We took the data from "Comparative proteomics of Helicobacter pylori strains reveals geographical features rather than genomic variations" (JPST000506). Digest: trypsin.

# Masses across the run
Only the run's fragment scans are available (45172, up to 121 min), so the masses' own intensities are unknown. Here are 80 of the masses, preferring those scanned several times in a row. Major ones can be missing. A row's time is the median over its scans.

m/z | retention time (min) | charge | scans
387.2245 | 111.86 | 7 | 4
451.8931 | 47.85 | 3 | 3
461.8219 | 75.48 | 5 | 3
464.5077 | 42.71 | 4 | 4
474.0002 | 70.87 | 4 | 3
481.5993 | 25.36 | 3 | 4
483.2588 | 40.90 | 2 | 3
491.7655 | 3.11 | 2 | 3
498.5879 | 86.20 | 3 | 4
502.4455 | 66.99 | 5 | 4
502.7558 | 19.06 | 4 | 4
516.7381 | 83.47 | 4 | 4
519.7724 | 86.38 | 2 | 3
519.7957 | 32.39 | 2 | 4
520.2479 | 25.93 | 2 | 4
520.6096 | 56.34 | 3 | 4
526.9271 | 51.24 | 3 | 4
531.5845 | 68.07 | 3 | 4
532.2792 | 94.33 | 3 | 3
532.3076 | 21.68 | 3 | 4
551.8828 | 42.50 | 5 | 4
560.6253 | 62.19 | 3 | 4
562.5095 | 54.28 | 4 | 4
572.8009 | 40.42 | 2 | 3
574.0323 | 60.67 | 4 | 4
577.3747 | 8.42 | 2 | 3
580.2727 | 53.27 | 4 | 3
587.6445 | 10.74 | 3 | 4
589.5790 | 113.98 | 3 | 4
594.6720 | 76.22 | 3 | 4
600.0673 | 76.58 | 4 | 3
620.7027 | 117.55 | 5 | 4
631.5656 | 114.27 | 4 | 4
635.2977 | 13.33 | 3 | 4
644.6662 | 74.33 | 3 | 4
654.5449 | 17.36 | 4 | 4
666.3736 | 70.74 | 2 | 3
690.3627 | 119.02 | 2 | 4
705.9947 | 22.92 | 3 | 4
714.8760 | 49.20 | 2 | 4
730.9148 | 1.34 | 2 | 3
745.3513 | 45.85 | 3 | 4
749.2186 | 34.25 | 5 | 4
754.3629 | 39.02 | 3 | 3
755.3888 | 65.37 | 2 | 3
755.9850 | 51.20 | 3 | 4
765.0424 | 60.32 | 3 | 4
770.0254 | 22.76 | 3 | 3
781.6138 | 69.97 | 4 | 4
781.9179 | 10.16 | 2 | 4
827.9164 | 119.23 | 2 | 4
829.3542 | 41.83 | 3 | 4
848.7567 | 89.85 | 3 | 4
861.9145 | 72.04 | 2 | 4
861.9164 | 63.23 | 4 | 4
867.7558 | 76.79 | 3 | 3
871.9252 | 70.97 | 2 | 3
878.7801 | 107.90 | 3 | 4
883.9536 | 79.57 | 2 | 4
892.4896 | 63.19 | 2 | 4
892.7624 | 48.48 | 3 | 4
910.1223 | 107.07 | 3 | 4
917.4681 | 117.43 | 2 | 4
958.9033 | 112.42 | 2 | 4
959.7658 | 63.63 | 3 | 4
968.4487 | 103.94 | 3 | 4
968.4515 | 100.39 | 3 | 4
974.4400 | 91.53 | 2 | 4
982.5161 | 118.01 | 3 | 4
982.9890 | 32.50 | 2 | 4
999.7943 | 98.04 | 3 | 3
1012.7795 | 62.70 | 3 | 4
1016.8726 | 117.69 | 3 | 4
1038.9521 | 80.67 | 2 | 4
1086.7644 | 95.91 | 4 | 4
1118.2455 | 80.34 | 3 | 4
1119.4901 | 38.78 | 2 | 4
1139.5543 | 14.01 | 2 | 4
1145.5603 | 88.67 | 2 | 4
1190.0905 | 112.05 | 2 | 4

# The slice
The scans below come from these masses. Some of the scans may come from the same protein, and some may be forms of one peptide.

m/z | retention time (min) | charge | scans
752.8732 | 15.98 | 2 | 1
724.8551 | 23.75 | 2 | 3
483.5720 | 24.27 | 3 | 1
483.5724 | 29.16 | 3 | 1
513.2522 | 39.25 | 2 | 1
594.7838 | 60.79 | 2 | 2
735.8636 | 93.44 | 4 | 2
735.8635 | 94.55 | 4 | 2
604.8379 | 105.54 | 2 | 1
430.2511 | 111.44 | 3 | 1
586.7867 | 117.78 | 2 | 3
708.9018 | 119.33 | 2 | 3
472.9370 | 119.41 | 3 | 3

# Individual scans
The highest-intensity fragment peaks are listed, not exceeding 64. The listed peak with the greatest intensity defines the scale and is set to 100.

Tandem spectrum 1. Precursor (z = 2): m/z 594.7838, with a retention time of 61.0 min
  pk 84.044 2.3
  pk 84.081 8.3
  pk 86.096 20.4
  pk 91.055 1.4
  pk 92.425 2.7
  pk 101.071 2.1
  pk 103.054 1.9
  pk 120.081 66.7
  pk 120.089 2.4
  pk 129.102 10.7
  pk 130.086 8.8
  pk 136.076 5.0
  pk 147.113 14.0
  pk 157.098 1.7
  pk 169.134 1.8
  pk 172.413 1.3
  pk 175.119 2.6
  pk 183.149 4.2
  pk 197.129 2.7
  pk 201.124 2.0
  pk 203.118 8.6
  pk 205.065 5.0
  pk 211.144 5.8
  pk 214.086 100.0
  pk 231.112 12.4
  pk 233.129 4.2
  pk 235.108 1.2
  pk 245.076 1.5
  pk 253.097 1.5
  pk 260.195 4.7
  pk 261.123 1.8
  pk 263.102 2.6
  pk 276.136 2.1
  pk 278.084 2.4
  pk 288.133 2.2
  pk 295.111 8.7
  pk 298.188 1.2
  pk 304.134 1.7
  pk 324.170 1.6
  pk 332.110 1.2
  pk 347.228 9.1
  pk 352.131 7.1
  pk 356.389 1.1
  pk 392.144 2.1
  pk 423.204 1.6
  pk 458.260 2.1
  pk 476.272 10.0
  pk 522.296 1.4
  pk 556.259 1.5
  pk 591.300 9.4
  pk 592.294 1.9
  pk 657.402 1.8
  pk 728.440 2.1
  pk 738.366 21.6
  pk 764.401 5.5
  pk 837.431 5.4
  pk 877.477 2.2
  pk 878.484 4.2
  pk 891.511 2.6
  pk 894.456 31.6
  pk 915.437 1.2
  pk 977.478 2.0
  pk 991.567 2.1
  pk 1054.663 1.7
Fragment ions: 147.113 (y1+ +K), 260.195 (y2+ +L), 347.228 (y3+ +S), 476.272 (y4+ +E), 591.300 (y5+ +D), 738.366 (y6+ +F), 837.431 (y7+ +V), 894.456 (y8+ +G), 295.111 (b2+ +FM(+15.99)), 352.131 (b3+ +G), 129.102 (y1-H2O+), 130.086 (y1-NH3+), 458.260 (y4-H2O+), 231.112 (b2-CH4SO+), 288.133 (b3-CH4SO+), 157.098 (internal GV), 201.124 (internal SL), 205.065 (internal M(+15.99)G), 235.108 (internal FD-CO), 245.076 (internal DE), 263.102 (internal FD), 304.134 (internal M(+15.99)GV), 332.110 (internal DES), 392.144 (internal FDE), 84.044 (imm. E-H2O), 84.081 (imm. K-NH3), 86.096 (imm. L/I), 120.081 (imm. F)
Match: FM(+15.99)GVFDESLK
Est. probability: 99%
Runners-up: none close
From: Cag pathogenicity island protein (cagA, Q9RF16)

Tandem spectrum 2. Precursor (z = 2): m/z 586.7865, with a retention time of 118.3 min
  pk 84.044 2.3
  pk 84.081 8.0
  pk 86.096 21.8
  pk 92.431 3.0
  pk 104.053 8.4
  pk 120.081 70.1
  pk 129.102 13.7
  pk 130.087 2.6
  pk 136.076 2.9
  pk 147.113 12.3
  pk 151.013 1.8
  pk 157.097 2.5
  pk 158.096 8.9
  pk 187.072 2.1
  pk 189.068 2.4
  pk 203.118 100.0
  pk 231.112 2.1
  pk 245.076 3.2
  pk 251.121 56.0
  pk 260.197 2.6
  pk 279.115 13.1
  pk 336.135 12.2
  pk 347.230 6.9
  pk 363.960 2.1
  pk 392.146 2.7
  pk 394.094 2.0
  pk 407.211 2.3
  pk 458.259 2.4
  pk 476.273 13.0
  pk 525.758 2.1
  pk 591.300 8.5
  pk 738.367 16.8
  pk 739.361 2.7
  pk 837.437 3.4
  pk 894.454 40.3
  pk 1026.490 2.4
Compared with scan 1, the neutral mass is about 15.99 Da lighter. The peaks in common include scan 1's y1+, y2+, y3+, y4+, y5+, y6+, y7+ and y8+. Shifted by that mass: scan 1's b2+ to 279.115, b3+ to 336.135.
Fragment ions: 147.113 (y1+ +K), 260.197 (y2+ +L), 347.230 (y3+ +S), 476.273 (y4+ +E), 591.300 (y5+ +D), 738.367 (y6+ +F), 837.437 (y7+ +V), 894.454 (y8+ +G), 279.115 (b2+ +FM), 336.135 (b3+ +G), 129.102 (y1-H2O+), 130.087 (y1-NH3+), 458.259 (y4-H2O+), 251.121 (a2+), 157.097 (internal GV), 189.068 (internal MG), 245.076 (internal DE), 392.146 (internal FDE), 84.044 (imm. E-H2O), 84.081 (imm. K-NH3), 86.096 (imm. L/I), 104.053 (imm. M), 120.081 (imm. F)
Match: FMGVFDESLK
Est. probability: 99%
Runners-up: none close
From: Cag pathogenicity island protein (cagA, Q9RF16)

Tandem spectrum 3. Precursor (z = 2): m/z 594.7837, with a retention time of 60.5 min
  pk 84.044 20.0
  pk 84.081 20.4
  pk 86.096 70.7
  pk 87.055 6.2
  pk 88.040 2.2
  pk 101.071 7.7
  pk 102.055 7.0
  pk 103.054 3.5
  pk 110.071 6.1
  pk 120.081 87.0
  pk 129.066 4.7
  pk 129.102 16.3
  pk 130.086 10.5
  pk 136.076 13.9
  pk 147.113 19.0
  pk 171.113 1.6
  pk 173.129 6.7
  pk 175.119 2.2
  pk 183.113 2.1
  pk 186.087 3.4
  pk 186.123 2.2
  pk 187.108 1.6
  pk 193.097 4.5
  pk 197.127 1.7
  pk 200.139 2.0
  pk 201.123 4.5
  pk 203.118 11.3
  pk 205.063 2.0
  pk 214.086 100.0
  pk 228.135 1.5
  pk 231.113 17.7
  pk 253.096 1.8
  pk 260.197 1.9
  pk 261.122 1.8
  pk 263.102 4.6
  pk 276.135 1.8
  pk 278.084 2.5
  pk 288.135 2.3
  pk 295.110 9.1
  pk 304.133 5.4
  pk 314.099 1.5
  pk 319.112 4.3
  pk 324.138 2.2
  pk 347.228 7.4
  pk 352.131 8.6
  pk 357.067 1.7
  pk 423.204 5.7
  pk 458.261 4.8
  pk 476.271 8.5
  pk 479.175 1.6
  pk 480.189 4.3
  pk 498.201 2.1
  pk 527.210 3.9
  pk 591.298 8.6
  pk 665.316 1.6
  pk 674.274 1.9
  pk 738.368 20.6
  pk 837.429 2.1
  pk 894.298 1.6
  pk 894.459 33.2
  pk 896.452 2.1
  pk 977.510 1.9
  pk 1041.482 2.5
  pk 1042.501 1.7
The same precursor as scan 1. The peaks in common include scan 1's y1+, y2+, y3+, y4+, y5+, y6+, y7+ and y8+.
Fragment ions: 147.113 (y1+ +K), 260.197 (y2+ +L), 347.228 (y3+ +S), 476.271 (y4+ +E), 591.298 (y5+ +D), 738.368 (y6+ +F), 837.429 (y7+ +V), 894.459 (y8+ +G), 1041.482 (y9+ +M(+15.99)), 295.110 (b2+ +FM(+15.99)), 352.131 (b3+ +G), 129.102 (y1-H2O+), 130.086 (y1-NH3+), 458.261 (y4-H2O+), 231.113 (b2-CH4SO+), 288.135 (b3-CH4SO+), 324.138 (a3+), 173.129 (internal SL-CO), 183.113 (internal SL-H2O), 201.123 (internal SL), 205.063 (internal M(+15.99)G), 263.102 (internal FD), 304.133 (internal M(+15.99)GV), 479.175 (internal FDES), 84.044 (imm. E-H2O), 84.081 (imm. K-NH3), 86.096 (imm. L/I), 88.040 (imm. D), 102.055 (imm. E), 120.081 (imm. F)
Match: FM(+15.99)GVFDESLK
Est. probability: 99%
Runners-up: none close
From: Cag pathogenicity island protein (cagA, Q9RF16)

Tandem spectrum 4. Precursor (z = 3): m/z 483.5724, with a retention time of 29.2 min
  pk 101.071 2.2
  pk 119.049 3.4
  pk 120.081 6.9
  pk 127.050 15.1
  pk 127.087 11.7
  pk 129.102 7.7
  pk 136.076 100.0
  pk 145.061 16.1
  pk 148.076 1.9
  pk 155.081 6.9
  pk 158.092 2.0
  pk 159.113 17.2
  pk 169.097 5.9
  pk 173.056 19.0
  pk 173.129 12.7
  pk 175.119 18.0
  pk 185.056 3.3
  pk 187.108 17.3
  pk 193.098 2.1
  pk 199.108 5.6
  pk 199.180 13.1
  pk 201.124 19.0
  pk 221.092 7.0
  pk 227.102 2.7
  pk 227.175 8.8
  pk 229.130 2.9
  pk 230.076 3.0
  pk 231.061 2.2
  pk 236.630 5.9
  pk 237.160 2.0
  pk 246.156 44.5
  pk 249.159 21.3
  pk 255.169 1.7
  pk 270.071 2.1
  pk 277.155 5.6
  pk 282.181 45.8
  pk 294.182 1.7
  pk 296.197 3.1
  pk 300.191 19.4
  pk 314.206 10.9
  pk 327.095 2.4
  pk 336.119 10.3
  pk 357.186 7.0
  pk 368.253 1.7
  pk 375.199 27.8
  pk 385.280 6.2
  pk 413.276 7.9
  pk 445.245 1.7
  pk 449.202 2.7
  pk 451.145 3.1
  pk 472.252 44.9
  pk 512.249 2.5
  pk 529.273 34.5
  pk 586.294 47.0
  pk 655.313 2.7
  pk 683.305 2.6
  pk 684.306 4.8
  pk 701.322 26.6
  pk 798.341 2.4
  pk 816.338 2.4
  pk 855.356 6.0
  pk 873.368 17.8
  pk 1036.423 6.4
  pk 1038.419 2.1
Fragment ions: 175.119 (y1+ +R), 246.156 (y2+ +A), 375.199 (y3+ +E), 472.252 (y4+ +P), 236.630 (y4++), 529.273 (y5+ +G), 586.294 (y6+ +G), 701.322 (y7+ +N(+0.98)), 873.368 (y9+ +GD), 187.108 (b2+ +VS), 300.191 (b3+ +L), 413.276 (b4+ +L), 158.092 (y1-NH3+), 229.130 (y2-NH3+), 357.186 (y3-H2O+), 512.249 (y5-NH3+), 683.305 (y7-H2O+), 798.341 (y8-H2O+), 855.356 (y9-H2O+), 169.097 (b2-H2O+), 282.181 (b3-H2O+), 159.113 (a2+), 385.280 (a4+), 127.087 (internal GP-CO), 145.061 (internal GD-CO), 155.081 (internal GP), 173.056 (internal GD), 173.129 (internal SL-CO), 193.098 (internal YG-CO), 199.108 (internal PE-CO), 199.180 (internal LL-CO), 201.124 (internal SL), 221.092 (internal YG), 227.102 (internal PE), 227.175 (internal LL), 230.076 (internal N(+0.98)GG), 231.061 (internal DN(+0.98)), 249.159 (internal LY-CO), 277.155 (internal LY), 296.197 (internal SLL-H2O), 314.206 (internal SLL), 336.119 (internal YGD), 449.202 (internal LYGD), 451.145 (internal YGDN(+0.98)), 136.076 (imm. Y)
Match: VSLLYGDN(+0.98)GGPEAR
Est. probability: 99%
Runners-up: none close
From: Cag pathogenicity island protein (cagA, Q9RF16)

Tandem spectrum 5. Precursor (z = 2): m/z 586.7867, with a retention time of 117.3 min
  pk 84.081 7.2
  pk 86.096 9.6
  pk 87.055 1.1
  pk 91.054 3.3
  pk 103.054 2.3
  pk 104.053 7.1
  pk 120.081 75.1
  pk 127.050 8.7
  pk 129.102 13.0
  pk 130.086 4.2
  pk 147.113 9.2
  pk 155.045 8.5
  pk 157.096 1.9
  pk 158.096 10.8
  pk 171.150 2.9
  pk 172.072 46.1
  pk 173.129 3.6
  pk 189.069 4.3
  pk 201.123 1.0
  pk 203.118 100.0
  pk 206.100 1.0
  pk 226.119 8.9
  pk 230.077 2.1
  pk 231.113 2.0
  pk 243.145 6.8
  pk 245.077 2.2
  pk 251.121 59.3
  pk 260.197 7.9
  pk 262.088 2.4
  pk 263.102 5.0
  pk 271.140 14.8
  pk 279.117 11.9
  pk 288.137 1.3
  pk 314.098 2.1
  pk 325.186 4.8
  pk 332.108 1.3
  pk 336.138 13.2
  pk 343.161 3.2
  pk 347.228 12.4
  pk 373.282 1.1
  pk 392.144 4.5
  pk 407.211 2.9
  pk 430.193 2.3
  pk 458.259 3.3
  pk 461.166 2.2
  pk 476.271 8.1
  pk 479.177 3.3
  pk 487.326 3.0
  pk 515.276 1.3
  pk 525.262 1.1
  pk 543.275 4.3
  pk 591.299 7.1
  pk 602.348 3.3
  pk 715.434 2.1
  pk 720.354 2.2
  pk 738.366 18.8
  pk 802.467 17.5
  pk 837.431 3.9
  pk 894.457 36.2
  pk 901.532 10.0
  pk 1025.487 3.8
Same precursor as scan 2. The peaks in common include that scan's y1+, y2+, y3+, y4+, y5+, y6+, y7+ and y8+.
Fragment ions: 147.113 (y1+ +K), 260.197 (y2+ +L), 347.228 (y3+ +S), 476.271 (y4+ +E), 591.299 (y5+ +D), 738.366 (y6+ +F), 837.431 (y7+ +V), 894.457 (y8+ +G), 1025.487 (y9+ +M), 279.117 (b2+ +FM), 336.138 (b3+ +G), 129.102 (y1-H2O+), 130.086 (y1-NH3+), 458.259 (y4-H2O+), 720.354 (y6-H2O+), 251.121 (a2+), 157.096 (internal GV), 173.129 (internal SL-CO), 189.069 (internal MG), 201.123 (internal SL), 245.077 (internal DE), 263.102 (internal FD), 288.137 (internal MGV), 314.098 (internal DES-H2O), 332.108 (internal DES), 392.144 (internal FDE), 479.177 (internal FDES), 84.081 (imm. K-NH3), 86.096 (imm. L/I), 104.053 (imm. M), 120.081 (imm. F)
Match: FMGVFDESLK
Est. probability: 99%
Runners-up: none close
From: Cag pathogenicity island protein (cagA, Q9RF16)

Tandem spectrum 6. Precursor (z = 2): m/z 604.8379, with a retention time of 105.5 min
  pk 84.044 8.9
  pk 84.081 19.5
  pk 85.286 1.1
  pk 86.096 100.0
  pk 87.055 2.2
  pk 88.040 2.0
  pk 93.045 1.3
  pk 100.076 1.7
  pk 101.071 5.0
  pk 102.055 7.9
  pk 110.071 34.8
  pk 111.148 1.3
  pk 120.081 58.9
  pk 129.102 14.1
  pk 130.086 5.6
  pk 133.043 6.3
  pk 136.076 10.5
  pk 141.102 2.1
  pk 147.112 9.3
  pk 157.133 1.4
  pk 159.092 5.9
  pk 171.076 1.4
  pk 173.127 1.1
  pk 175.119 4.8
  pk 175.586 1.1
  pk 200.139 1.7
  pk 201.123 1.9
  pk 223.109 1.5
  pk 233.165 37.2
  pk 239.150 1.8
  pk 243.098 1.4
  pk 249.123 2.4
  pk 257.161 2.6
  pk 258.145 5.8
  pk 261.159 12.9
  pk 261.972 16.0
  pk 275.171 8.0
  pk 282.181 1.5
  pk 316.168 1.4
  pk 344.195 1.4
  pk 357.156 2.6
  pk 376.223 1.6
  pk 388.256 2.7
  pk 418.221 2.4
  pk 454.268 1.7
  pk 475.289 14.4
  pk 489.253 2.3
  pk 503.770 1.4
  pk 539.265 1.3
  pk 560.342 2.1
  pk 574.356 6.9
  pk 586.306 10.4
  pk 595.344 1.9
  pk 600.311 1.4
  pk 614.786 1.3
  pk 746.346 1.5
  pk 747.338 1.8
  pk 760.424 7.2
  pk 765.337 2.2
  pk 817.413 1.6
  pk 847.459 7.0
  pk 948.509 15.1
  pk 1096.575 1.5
Fragment ions: 147.112 (y1+ +K), 275.171 (y2+ +Q), 388.256 (y3+ +L), 475.289 (y4+ +S), 574.356 (y5+ +V), 760.424 (y6+ +W), 847.459 (y7+ +S), 948.509 (y8+ +T), 261.159 (b2+ +IF), 129.102 (y1-H2O+), 130.086 (y1-NH3+), 257.161 (y2-H2O+), 258.145 (y2-NH3+), 344.195 (b3-H2O+), 233.165 (a2+), 173.127 (internal SL-CO), 201.123 (internal SL), 249.123 (internal FT), 84.044 (imm. Q-NH3), 84.081 (imm. K-NH3), 86.096 (imm. L/I), 101.071 (imm. Q), 120.081 (imm. F), 159.092 (imm. W)
Match: IFTSWVSLQK
Est. probability: 99%
Runners-up: none close
From: Cag pathogenicity island protein (cagA, Q9RF16)

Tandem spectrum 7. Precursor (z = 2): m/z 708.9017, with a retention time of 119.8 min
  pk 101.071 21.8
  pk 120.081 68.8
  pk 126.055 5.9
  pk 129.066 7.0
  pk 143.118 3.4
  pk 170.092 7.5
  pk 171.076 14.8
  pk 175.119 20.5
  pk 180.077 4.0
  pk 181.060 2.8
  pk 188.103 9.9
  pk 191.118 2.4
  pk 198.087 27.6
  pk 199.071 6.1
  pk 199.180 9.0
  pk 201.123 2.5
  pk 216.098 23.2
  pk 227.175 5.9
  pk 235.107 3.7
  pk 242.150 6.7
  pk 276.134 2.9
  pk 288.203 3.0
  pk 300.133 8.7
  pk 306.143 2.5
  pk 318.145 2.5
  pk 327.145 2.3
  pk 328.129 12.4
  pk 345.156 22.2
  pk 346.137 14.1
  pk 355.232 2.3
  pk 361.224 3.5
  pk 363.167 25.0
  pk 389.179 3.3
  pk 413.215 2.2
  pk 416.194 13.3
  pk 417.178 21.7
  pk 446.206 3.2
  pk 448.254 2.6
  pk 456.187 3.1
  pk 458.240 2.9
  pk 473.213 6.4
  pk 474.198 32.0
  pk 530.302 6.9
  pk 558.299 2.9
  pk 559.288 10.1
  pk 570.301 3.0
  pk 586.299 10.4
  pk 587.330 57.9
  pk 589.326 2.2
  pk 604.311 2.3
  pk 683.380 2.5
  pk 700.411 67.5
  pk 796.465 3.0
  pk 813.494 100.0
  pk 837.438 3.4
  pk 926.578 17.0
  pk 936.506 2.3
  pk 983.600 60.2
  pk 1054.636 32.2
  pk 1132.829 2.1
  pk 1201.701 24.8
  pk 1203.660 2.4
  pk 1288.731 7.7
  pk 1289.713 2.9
Fragment ions: 175.119 (y1+ +R), 288.203 (y2+ +I), 530.302 (y4+ +NQ), 587.330 (y5+ +G), 700.411 (y6+ +I), 813.494 (y7+ +I), 926.578 (y8+ +I), 983.600 (y9+ +G), 1054.636 (y10+ +A), 1201.701 (y11+ +F), 1288.731 (y12+ +S), 216.098 (b2+ +QS), 363.167 (b3+ +F), 604.311 (b6+ +AGI), 570.301 (y5-NH3+), 683.380 (y6-NH3+), 796.465 (y7-NH3+), 198.087 (b2-H2O+), 199.071 (b2-NH3+), 345.156 (b3-H2O+), 346.137 (b3-NH3+), 416.194 (b4-H2O+), 417.178 (b4-NH3+), 473.213 (b5-H2O+), 474.198 (b5-NH3+), 586.299 (b6-H2O+), 101.071 (a1+), 188.103 (a2+), 129.066 (internal AG), 199.180 (internal II-CO), 227.175 (internal II), 235.107 (internal SF), 242.150 (internal QI), 276.134 (internal FAG), 306.143 (internal SFA), 355.232 (internal AGII), 413.215 (internal IGNQ), 120.081 (imm. F)
Match: QSFAGIIIGNQIR
Est. probability: 99%
Runners-up: none close
From: Cag pathogenicity island protein (cagA, Q9RF16)

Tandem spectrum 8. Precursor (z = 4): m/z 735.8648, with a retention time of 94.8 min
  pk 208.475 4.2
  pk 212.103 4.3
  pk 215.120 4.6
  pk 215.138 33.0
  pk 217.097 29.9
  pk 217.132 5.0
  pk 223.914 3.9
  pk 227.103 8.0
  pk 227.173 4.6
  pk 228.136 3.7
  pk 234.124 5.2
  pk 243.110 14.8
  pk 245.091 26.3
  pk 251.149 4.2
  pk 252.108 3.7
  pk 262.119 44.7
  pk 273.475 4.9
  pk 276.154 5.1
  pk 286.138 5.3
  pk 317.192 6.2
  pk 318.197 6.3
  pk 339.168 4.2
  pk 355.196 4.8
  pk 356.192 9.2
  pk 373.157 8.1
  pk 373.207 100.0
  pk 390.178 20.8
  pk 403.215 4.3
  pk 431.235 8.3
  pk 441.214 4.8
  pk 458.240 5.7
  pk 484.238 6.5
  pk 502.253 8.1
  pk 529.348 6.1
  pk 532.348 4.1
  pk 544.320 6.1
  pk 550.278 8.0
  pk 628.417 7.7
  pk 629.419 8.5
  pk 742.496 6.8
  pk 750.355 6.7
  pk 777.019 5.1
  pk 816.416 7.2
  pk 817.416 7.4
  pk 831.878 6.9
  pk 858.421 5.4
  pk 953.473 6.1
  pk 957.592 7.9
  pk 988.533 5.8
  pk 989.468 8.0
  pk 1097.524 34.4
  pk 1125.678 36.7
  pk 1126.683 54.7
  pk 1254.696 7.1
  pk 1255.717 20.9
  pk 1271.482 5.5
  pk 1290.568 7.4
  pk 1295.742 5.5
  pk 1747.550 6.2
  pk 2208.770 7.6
Fragment ions: 276.154 (y2+ +EK), 373.207 (y3+ +P), 502.253 (y4+ +E), 816.416 (y7+ +SNI), 953.473 (y8+ +H), 1097.524 (y10+ +GS), 831.878 (y15++), 262.119 (b2+ +FN), 390.178 (b3+ +Q), 355.196 (y3-H2O+), 484.238 (y4-H2O+), 356.192 (y6-H2O++), 245.091 (b2-NH3+), 373.157 (b3-NH3+), 234.124 (a2+), 227.103 (internal EP), 227.173 (internal LL), 228.136 (internal NI), 243.110 (internal NQ), 251.149 (internal IH), 252.108 (internal HN), 817.416 (y7+ isotope)
Match: FNQLLIHNNALSSMLM(+15.99)GSHSNIEPEK
Est. probability: 50%
Runners-up: FNQLLIHNNALSSM(+15.99)LMGSHSNIEPEK, probability 35%
The fragments leave the site open.
From: Cag pathogenicity island protein (cagA, Q9RF16)

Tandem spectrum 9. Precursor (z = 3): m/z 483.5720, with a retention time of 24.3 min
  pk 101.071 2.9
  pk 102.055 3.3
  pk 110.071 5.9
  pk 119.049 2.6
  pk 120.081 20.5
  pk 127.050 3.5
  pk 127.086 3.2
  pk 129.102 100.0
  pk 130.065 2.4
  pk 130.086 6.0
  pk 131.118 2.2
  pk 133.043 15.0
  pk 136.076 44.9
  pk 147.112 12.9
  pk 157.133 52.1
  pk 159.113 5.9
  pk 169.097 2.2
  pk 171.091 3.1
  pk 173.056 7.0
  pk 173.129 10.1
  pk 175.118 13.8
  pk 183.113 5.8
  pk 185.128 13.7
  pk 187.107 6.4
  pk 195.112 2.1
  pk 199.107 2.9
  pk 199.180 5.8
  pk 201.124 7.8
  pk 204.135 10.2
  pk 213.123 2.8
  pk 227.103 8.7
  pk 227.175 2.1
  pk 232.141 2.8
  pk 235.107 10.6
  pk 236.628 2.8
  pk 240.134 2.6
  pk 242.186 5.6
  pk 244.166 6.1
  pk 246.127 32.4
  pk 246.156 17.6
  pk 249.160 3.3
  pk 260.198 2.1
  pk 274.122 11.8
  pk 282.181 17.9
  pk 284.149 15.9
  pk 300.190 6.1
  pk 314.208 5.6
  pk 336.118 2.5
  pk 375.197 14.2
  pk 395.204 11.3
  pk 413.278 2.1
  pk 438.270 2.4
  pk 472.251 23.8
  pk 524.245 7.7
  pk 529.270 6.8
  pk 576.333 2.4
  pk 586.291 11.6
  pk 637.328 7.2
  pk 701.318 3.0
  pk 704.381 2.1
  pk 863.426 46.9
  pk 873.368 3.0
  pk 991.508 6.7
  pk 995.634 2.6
The same precursor as scan 4, but 5 min earlier. Shared peaks include scan 4's y2+, y3+, y4+, y4++, y5+, y6+, y7+ and y9+.
Fragment ions: 175.118 (y1+ +R), 246.156 (y2+ +A), 375.197 (y3+ +E), 472.251 (y4+ +P), 236.628 (y4++), 529.270 (y5+ +G), 586.291 (y6+ +G), 701.318 (y7+ +N(+0.98)), 873.368 (y9+ +GD), 187.107 (b2+ +VS), 300.190 (b3+ +L), 413.278 (b4+ +L), 576.333 (b5+ +Y), 169.097 (b2-H2O+), 282.181 (b3-H2O+), 159.113 (a2+), 314.208 (internal SLL), 336.118 (internal YGD), 102.055 (imm. E), 136.076 (imm. Y)
Match: VSLLYGDN(+0.98)GGPEAR
Est. probability: 99%
Runners-up: none close
From: Cag pathogenicity island protein (cagA, Q9RF16)

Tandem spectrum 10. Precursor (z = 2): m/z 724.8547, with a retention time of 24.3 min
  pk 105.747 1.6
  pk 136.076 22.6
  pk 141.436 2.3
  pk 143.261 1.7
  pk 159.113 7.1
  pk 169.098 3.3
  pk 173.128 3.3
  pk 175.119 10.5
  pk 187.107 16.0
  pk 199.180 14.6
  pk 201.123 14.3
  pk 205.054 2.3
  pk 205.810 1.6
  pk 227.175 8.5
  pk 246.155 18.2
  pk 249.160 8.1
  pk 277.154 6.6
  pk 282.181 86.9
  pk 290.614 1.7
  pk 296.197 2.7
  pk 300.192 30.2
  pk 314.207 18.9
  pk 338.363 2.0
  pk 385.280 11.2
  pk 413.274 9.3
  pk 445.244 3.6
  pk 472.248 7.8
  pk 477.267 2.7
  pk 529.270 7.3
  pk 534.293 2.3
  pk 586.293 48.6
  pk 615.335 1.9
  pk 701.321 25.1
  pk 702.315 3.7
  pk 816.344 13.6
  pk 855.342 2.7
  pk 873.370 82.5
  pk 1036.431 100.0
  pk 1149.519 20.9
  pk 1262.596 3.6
The same neutral mass as scan 4, in a different charge state, but 5 min earlier. Shared peaks include scan 4's b4+, y1+, y2+, y4+, y5+, y6+, y7+ and y9+.
Fragment ions: 175.119 (y1+ +R), 246.155 (y2+ +A), 472.248 (y4+ +PE), 529.270 (y5+ +G), 586.293 (y6+ +G), 701.321 (y7+ +N(+0.98)), 816.344 (y8+ +D), 873.370 (y9+ +G), 1036.431 (y10+ +Y), 1149.519 (y11+ +L), 1262.596 (y12+ +L), 187.107 (b2+ +VS), 300.192 (b3+ +L), 413.274 (b4+ +L), 169.098 (b2-H2O+), 282.181 (b3-H2O+), 159.113 (a2+), 385.280 (a4+), 173.128 (internal SL-CO), 199.180 (internal LL-CO), 201.123 (internal SL), 227.175 (internal LL), 249.160 (internal LY-CO), 277.154 (internal LY), 296.197 (internal SLL-H2O), 314.207 (internal SLL), 477.267 (internal SLLY), 136.076 (imm. Y)
Match: VSLLYGDN(+0.98)GGPEAR
Est. probability: 99%
Runners-up: none close
From: Cag pathogenicity island protein (cagA, Q9RF16)

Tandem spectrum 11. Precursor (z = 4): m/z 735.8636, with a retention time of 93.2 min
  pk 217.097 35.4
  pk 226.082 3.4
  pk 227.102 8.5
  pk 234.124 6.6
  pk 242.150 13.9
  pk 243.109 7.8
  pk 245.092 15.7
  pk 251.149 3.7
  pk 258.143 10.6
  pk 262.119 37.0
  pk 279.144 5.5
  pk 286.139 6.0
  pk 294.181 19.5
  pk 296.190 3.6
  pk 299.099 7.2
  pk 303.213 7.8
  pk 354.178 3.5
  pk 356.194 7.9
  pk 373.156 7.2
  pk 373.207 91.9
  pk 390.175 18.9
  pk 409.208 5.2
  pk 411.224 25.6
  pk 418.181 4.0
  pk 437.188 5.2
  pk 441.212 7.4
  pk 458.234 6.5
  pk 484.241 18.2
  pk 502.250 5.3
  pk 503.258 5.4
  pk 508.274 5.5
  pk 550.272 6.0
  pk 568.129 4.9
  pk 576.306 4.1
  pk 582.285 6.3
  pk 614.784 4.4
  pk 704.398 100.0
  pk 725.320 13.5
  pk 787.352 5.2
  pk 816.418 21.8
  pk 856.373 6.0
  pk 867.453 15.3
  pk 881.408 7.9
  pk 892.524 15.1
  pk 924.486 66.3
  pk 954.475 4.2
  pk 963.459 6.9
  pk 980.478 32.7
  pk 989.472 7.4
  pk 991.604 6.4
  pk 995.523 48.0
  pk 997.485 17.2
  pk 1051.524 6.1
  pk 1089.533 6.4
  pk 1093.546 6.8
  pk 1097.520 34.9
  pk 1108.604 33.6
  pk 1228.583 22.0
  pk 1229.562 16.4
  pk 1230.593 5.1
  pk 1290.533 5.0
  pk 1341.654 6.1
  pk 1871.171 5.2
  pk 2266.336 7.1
Fragment ions: 373.207 (y3+ +PEK), 502.250 (y4+ +E), 816.418 (y7+ +SNI), 1097.520 (y10+ +GSH), 1228.583 (y11+ +M), 614.784 (y11++), 1341.654 (y12+ +L), 262.119 (b2+ +FN), 390.175 (b3+ +Q), 503.258 (b4+ +L), 258.143 (y2-H2O+), 484.241 (y4-H2O+), 245.092 (b2-NH3+), 373.156 (b3-NH3+), 234.124 (a2+), 356.194 (internal NQL), 437.188 (internal HNNA)
Match: FNQLLIHNNALSSM(+15.99)LMGSHSNIEPEK
Est. probability: 85%
Runners-up: none close
From: Cag pathogenicity island protein (cagA, Q9RF16)

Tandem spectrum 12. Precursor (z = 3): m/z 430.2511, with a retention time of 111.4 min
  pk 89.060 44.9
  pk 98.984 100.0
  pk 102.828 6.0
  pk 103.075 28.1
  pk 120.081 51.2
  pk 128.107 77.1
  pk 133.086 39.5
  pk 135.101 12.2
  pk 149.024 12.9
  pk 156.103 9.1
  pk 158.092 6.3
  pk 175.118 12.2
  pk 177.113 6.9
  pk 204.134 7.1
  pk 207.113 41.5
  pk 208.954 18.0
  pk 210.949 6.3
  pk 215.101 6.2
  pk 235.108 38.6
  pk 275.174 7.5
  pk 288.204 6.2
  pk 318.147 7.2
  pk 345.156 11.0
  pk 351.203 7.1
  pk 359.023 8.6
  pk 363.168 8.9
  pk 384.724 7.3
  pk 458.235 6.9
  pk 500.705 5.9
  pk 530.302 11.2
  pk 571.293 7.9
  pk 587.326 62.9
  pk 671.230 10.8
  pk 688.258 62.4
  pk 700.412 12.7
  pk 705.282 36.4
Compared with scan 7, the neutral mass is about 128.06 Da lighter. Recurring here: scan 7's y1+, y2+, y4+, y5+ and y6+. Shifted by that mass: scan 7's b3+ to 235.108 (b2+ here).
Fragment ions: 175.118 (y1+ +R), 288.204 (y2+ +I), 530.302 (y4+ +NQ), 587.326 (y5+ +G), 700.412 (y6+ +I), 235.108 (b2+ +SF), 363.168 (b4+ +AG), 158.092 (y1-NH3+), 345.156 (b4-H2O+), 458.235 (b5-H2O+), 207.113 (a2+), 120.081 (imm. F)
Match: SFAGIIIGNQIR
Est. probability: 99%
Runners-up: none close
From: Cag pathogenicity island protein (cagA, Q9RF16)

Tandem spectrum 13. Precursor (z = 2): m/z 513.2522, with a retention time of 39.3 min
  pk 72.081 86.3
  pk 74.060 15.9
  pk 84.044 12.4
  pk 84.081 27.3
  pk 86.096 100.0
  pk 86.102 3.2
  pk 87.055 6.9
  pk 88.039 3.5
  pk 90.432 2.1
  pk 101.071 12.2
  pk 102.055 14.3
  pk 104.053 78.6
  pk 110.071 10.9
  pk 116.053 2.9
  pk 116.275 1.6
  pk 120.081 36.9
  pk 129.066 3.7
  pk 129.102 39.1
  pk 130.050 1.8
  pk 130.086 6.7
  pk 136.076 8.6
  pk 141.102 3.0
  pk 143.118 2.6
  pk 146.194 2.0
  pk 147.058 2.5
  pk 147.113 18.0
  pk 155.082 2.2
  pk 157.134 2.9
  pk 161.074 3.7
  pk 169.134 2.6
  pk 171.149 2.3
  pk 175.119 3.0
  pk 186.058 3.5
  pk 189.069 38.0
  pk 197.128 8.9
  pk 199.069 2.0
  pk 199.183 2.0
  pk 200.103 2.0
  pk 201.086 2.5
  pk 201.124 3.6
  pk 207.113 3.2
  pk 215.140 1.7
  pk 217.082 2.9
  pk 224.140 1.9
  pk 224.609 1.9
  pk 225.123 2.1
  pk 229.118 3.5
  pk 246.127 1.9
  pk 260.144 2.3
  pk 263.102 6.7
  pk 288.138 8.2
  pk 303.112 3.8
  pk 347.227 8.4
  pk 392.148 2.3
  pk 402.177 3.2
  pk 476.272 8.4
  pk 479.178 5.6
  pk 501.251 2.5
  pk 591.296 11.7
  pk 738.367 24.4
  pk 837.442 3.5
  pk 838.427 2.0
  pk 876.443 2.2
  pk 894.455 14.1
Relative to scan 2, this peptide measures about 147.07 Da lighter. The peaks in common include scan 2's y1+, y3+, y4+, y5+, y6+, y7+ and y8+. Moved by the same mass: that scan's b3+ to 189.069 (b2+ here).
Fragment ions: 147.113 (y1+ +K), 347.227 (y3+ +SL), 476.272 (y4+ +E), 591.296 (y5+ +D), 738.367 (y6+ +F), 837.442 (y7+ +V), 894.455 (y8+ +G), 189.069 (b2+ +MG), 288.138 (b3+ +V), 129.102 (y1-H2O+), 130.086 (y1-NH3+), 876.443 (y8-H2O+), 161.074 (a2+), 260.144 (a3+), 201.124 (internal SL), 217.082 (internal ES), 263.102 (internal FD), 392.148 (internal FDE), 479.178 (internal FDES), 72.081 (imm. V), 84.044 (imm. E-H2O), 84.081 (imm. K-NH3), 86.096 (imm. L/I), 88.039 (imm. D), 102.055 (imm. E), 104.053 (imm. M), 120.081 (imm. F)
Match: MGVFDESLK
Est. probability: 99%
Runners-up: none close
From: Cag pathogenicity island protein (cagA, Q9RF16)

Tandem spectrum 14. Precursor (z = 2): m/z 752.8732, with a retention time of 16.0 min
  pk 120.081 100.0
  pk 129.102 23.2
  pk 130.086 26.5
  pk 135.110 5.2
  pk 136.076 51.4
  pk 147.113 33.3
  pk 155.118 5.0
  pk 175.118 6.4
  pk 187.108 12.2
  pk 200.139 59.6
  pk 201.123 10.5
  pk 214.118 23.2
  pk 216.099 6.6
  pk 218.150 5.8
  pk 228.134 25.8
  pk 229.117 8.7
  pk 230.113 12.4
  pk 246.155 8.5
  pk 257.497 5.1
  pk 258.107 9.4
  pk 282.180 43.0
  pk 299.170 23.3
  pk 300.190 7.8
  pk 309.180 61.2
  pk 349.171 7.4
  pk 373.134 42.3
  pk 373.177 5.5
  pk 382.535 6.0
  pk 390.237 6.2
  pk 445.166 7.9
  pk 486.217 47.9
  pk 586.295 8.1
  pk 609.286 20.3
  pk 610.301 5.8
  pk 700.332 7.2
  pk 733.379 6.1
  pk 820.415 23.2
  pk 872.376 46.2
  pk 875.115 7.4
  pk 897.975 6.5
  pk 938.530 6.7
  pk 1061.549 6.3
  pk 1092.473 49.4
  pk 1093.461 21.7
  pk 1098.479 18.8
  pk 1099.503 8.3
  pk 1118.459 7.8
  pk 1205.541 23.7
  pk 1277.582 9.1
Fragment ions: 175.118 (y1+ +R), 246.155 (y2+ +A), 586.295 (y6+), 700.332 (y7+ +N), 872.376 (y8+ +D(+57.02)), 1092.473 (y10+ +YG), 1205.541 (y11+ +L), 187.108 (b2+ +VS), 300.190 (b3+ +L), 282.180 (b3-H2O+), 390.237 (internal LLY), 136.076 (imm. Y)
Match: VSLLYGD(+57.02)NGGPEAR
Est. probability: 45%
Runners-up: none close
From: Cag pathogenicity island protein (cagA, Q9RF16), if the peptide is right

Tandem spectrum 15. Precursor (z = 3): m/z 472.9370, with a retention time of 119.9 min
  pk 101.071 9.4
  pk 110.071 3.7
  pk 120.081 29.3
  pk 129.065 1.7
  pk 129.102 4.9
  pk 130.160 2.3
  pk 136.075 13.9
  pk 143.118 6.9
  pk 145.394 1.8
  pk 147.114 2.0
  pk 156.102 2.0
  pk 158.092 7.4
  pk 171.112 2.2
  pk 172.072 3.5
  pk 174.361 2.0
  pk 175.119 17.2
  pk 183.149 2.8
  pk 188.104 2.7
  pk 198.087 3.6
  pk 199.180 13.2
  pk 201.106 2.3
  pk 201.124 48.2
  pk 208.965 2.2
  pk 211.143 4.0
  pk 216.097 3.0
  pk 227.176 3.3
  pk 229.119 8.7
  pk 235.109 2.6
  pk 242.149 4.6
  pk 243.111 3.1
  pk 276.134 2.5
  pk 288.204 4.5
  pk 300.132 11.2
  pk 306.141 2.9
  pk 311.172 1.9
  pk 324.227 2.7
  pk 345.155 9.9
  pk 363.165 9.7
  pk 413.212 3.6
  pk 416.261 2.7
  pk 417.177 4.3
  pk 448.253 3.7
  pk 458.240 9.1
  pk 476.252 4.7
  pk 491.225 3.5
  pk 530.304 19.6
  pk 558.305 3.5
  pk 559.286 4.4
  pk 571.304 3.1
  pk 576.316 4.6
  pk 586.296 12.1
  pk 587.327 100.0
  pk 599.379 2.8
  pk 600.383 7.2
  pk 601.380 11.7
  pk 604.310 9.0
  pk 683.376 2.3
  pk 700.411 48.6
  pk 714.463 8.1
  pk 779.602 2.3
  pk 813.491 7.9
Same neutral mass as scan 7, in a different charge state and at about the same time. Shared peaks include scan 7's b3+, b6+, y1+, y2+, y4+, y5+, y6+ and y7+.
Fragment ions: 175.119 (y1+ +R), 288.204 (y2+ +I), 416.261 (y3+ +Q), 530.304 (y4+ +N), 587.327 (y5+ +G), 700.411 (y6+ +I), 813.491 (y7+ +I), 216.097 (b2+ +QS), 363.165 (b3+ +F), 491.225 (b5+ +AG), 604.310 (b6+ +I), 158.092 (y1-NH3+), 683.376 (y6-NH3+), 198.087 (b2-H2O+), 345.155 (b3-H2O+), 417.177 (b4-NH3+), 586.296 (b6-H2O+), 101.071 (a1+), 188.104 (a2+), 576.316 (a6+), 129.065 (internal AG), 143.118 (internal GI-CO), 171.112 (internal GI), 172.072 (internal GN), 199.180 (internal II-CO), 227.176 (internal II), 235.109 (internal SF), 242.149 (internal QI), 276.134 (internal FAG), 300.132 (internal GNQ), 413.212 (internal IGNQ), 120.081 (imm. F)
Match: QSFAGIIIGNQIR
Est. probability: 99%
Runners-up: none close
From: Cag pathogenicity island protein (cagA, Q9RF16)

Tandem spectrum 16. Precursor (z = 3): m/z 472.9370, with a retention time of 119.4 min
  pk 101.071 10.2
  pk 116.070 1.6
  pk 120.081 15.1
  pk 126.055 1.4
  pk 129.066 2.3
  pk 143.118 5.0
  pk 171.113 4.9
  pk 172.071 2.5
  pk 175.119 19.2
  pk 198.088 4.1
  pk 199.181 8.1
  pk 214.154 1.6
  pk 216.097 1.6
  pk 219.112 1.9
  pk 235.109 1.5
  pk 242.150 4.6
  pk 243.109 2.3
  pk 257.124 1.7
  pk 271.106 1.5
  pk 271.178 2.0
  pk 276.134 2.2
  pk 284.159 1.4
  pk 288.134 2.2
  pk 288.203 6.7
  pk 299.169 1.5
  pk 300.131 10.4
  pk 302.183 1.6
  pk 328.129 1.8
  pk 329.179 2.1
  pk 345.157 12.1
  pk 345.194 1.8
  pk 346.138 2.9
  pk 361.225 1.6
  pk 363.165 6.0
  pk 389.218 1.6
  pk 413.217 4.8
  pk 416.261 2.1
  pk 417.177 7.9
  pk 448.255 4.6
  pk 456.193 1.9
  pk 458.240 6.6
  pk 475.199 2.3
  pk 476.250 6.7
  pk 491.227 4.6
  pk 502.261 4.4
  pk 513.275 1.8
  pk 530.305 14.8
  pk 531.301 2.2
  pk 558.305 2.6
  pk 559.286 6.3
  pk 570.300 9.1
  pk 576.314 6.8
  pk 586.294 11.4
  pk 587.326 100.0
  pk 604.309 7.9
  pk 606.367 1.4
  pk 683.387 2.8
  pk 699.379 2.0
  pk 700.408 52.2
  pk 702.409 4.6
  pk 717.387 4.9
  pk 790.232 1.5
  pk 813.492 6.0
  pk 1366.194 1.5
Same precursor as scan 15. Recurring here: that scan's b6+, y1+, y2+, y3+, y4+, y5+, y6+ and y7+.
Fragment ions: 175.119 (y1+ +R), 288.203 (y2+ +I), 416.261 (y3+ +Q), 530.305 (y4+ +N), 587.326 (y5+ +G), 700.408 (y6+ +I), 813.492 (y7+ +I), 216.097 (b2+ +QS), 363.165 (b3+ +F), 491.227 (b5+ +AG), 604.309 (b6+ +I), 717.387 (b7+ +I), 271.178 (y2-NH3+), 513.275 (y4-NH3+), 570.300 (y5-NH3+), 683.387 (y6-NH3+), 198.088 (b2-H2O+), 345.157 (b3-H2O+), 346.138 (b3-NH3+), 417.177 (b4-NH3+), 586.294 (b6-H2O+), 699.379 (b7-H2O+), 101.071 (a1+), 576.314 (a6+), 129.066 (internal AG), 143.118 (internal GI-CO), 171.113 (internal GI), 172.071 (internal GN), 214.154 (internal QI-CO), 219.112 (internal FA), 235.109 (internal SF), 242.150 (internal QI), 243.109 (internal NQ), 276.134 (internal FAG), 300.131 (internal GNQ), 389.218 (internal FAGI), 413.217 (internal IGNQ), 120.081 (imm. F)
Match: QSFAGIIIGNQIR
Est. probability: 99%
Runners-up: none close
From: Cag pathogenicity island protein (cagA, Q9RF16)

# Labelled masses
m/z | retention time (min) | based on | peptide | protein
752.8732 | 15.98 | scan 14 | VSLLYGD(+57.02)NGGPEAR (only a guess) | cagA, if the peptide is right
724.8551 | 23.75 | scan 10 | VSLLYGDN(+0.98)GGPEAR | cagA
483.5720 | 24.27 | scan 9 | VSLLYGDN(+0.98)GGPEAR | cagA
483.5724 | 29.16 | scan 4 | VSLLYGDN(+0.98)GGPEAR | cagA
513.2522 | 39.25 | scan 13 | MGVFDESLK | cagA
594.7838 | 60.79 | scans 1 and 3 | FM(+15.99)GVFDESLK | cagA
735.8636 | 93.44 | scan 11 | FNQLLIHNNALSSM(+15.99)LMGSHSNIEPEK | cagA
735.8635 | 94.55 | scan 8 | FNQLLIHNNALSSMLM(+15.99)GSHSNIEPEK (site uncertain) | cagA
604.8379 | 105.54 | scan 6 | IFTSWVSLQK | cagA
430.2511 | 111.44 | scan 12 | SFAGIIIGNQIR | cagA
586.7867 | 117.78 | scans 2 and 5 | FMGVFDESLK | cagA
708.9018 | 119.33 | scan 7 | QSFAGIIIGNQIR | cagA
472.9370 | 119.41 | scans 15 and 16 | QSFAGIIIGNQIR | cagA

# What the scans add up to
- Scans 1, 2, 3, 4, 5, 6, 7, 8, 9, 10, 11, 12, 13, 15 and 16: 7 peptides of Cag pathogenicity island protein (cagA, Q9RF16). These scans cover residues 120-129, 166-178, 183-192 and 290-329 of its 1173 residues. Scan 14 may belong here too.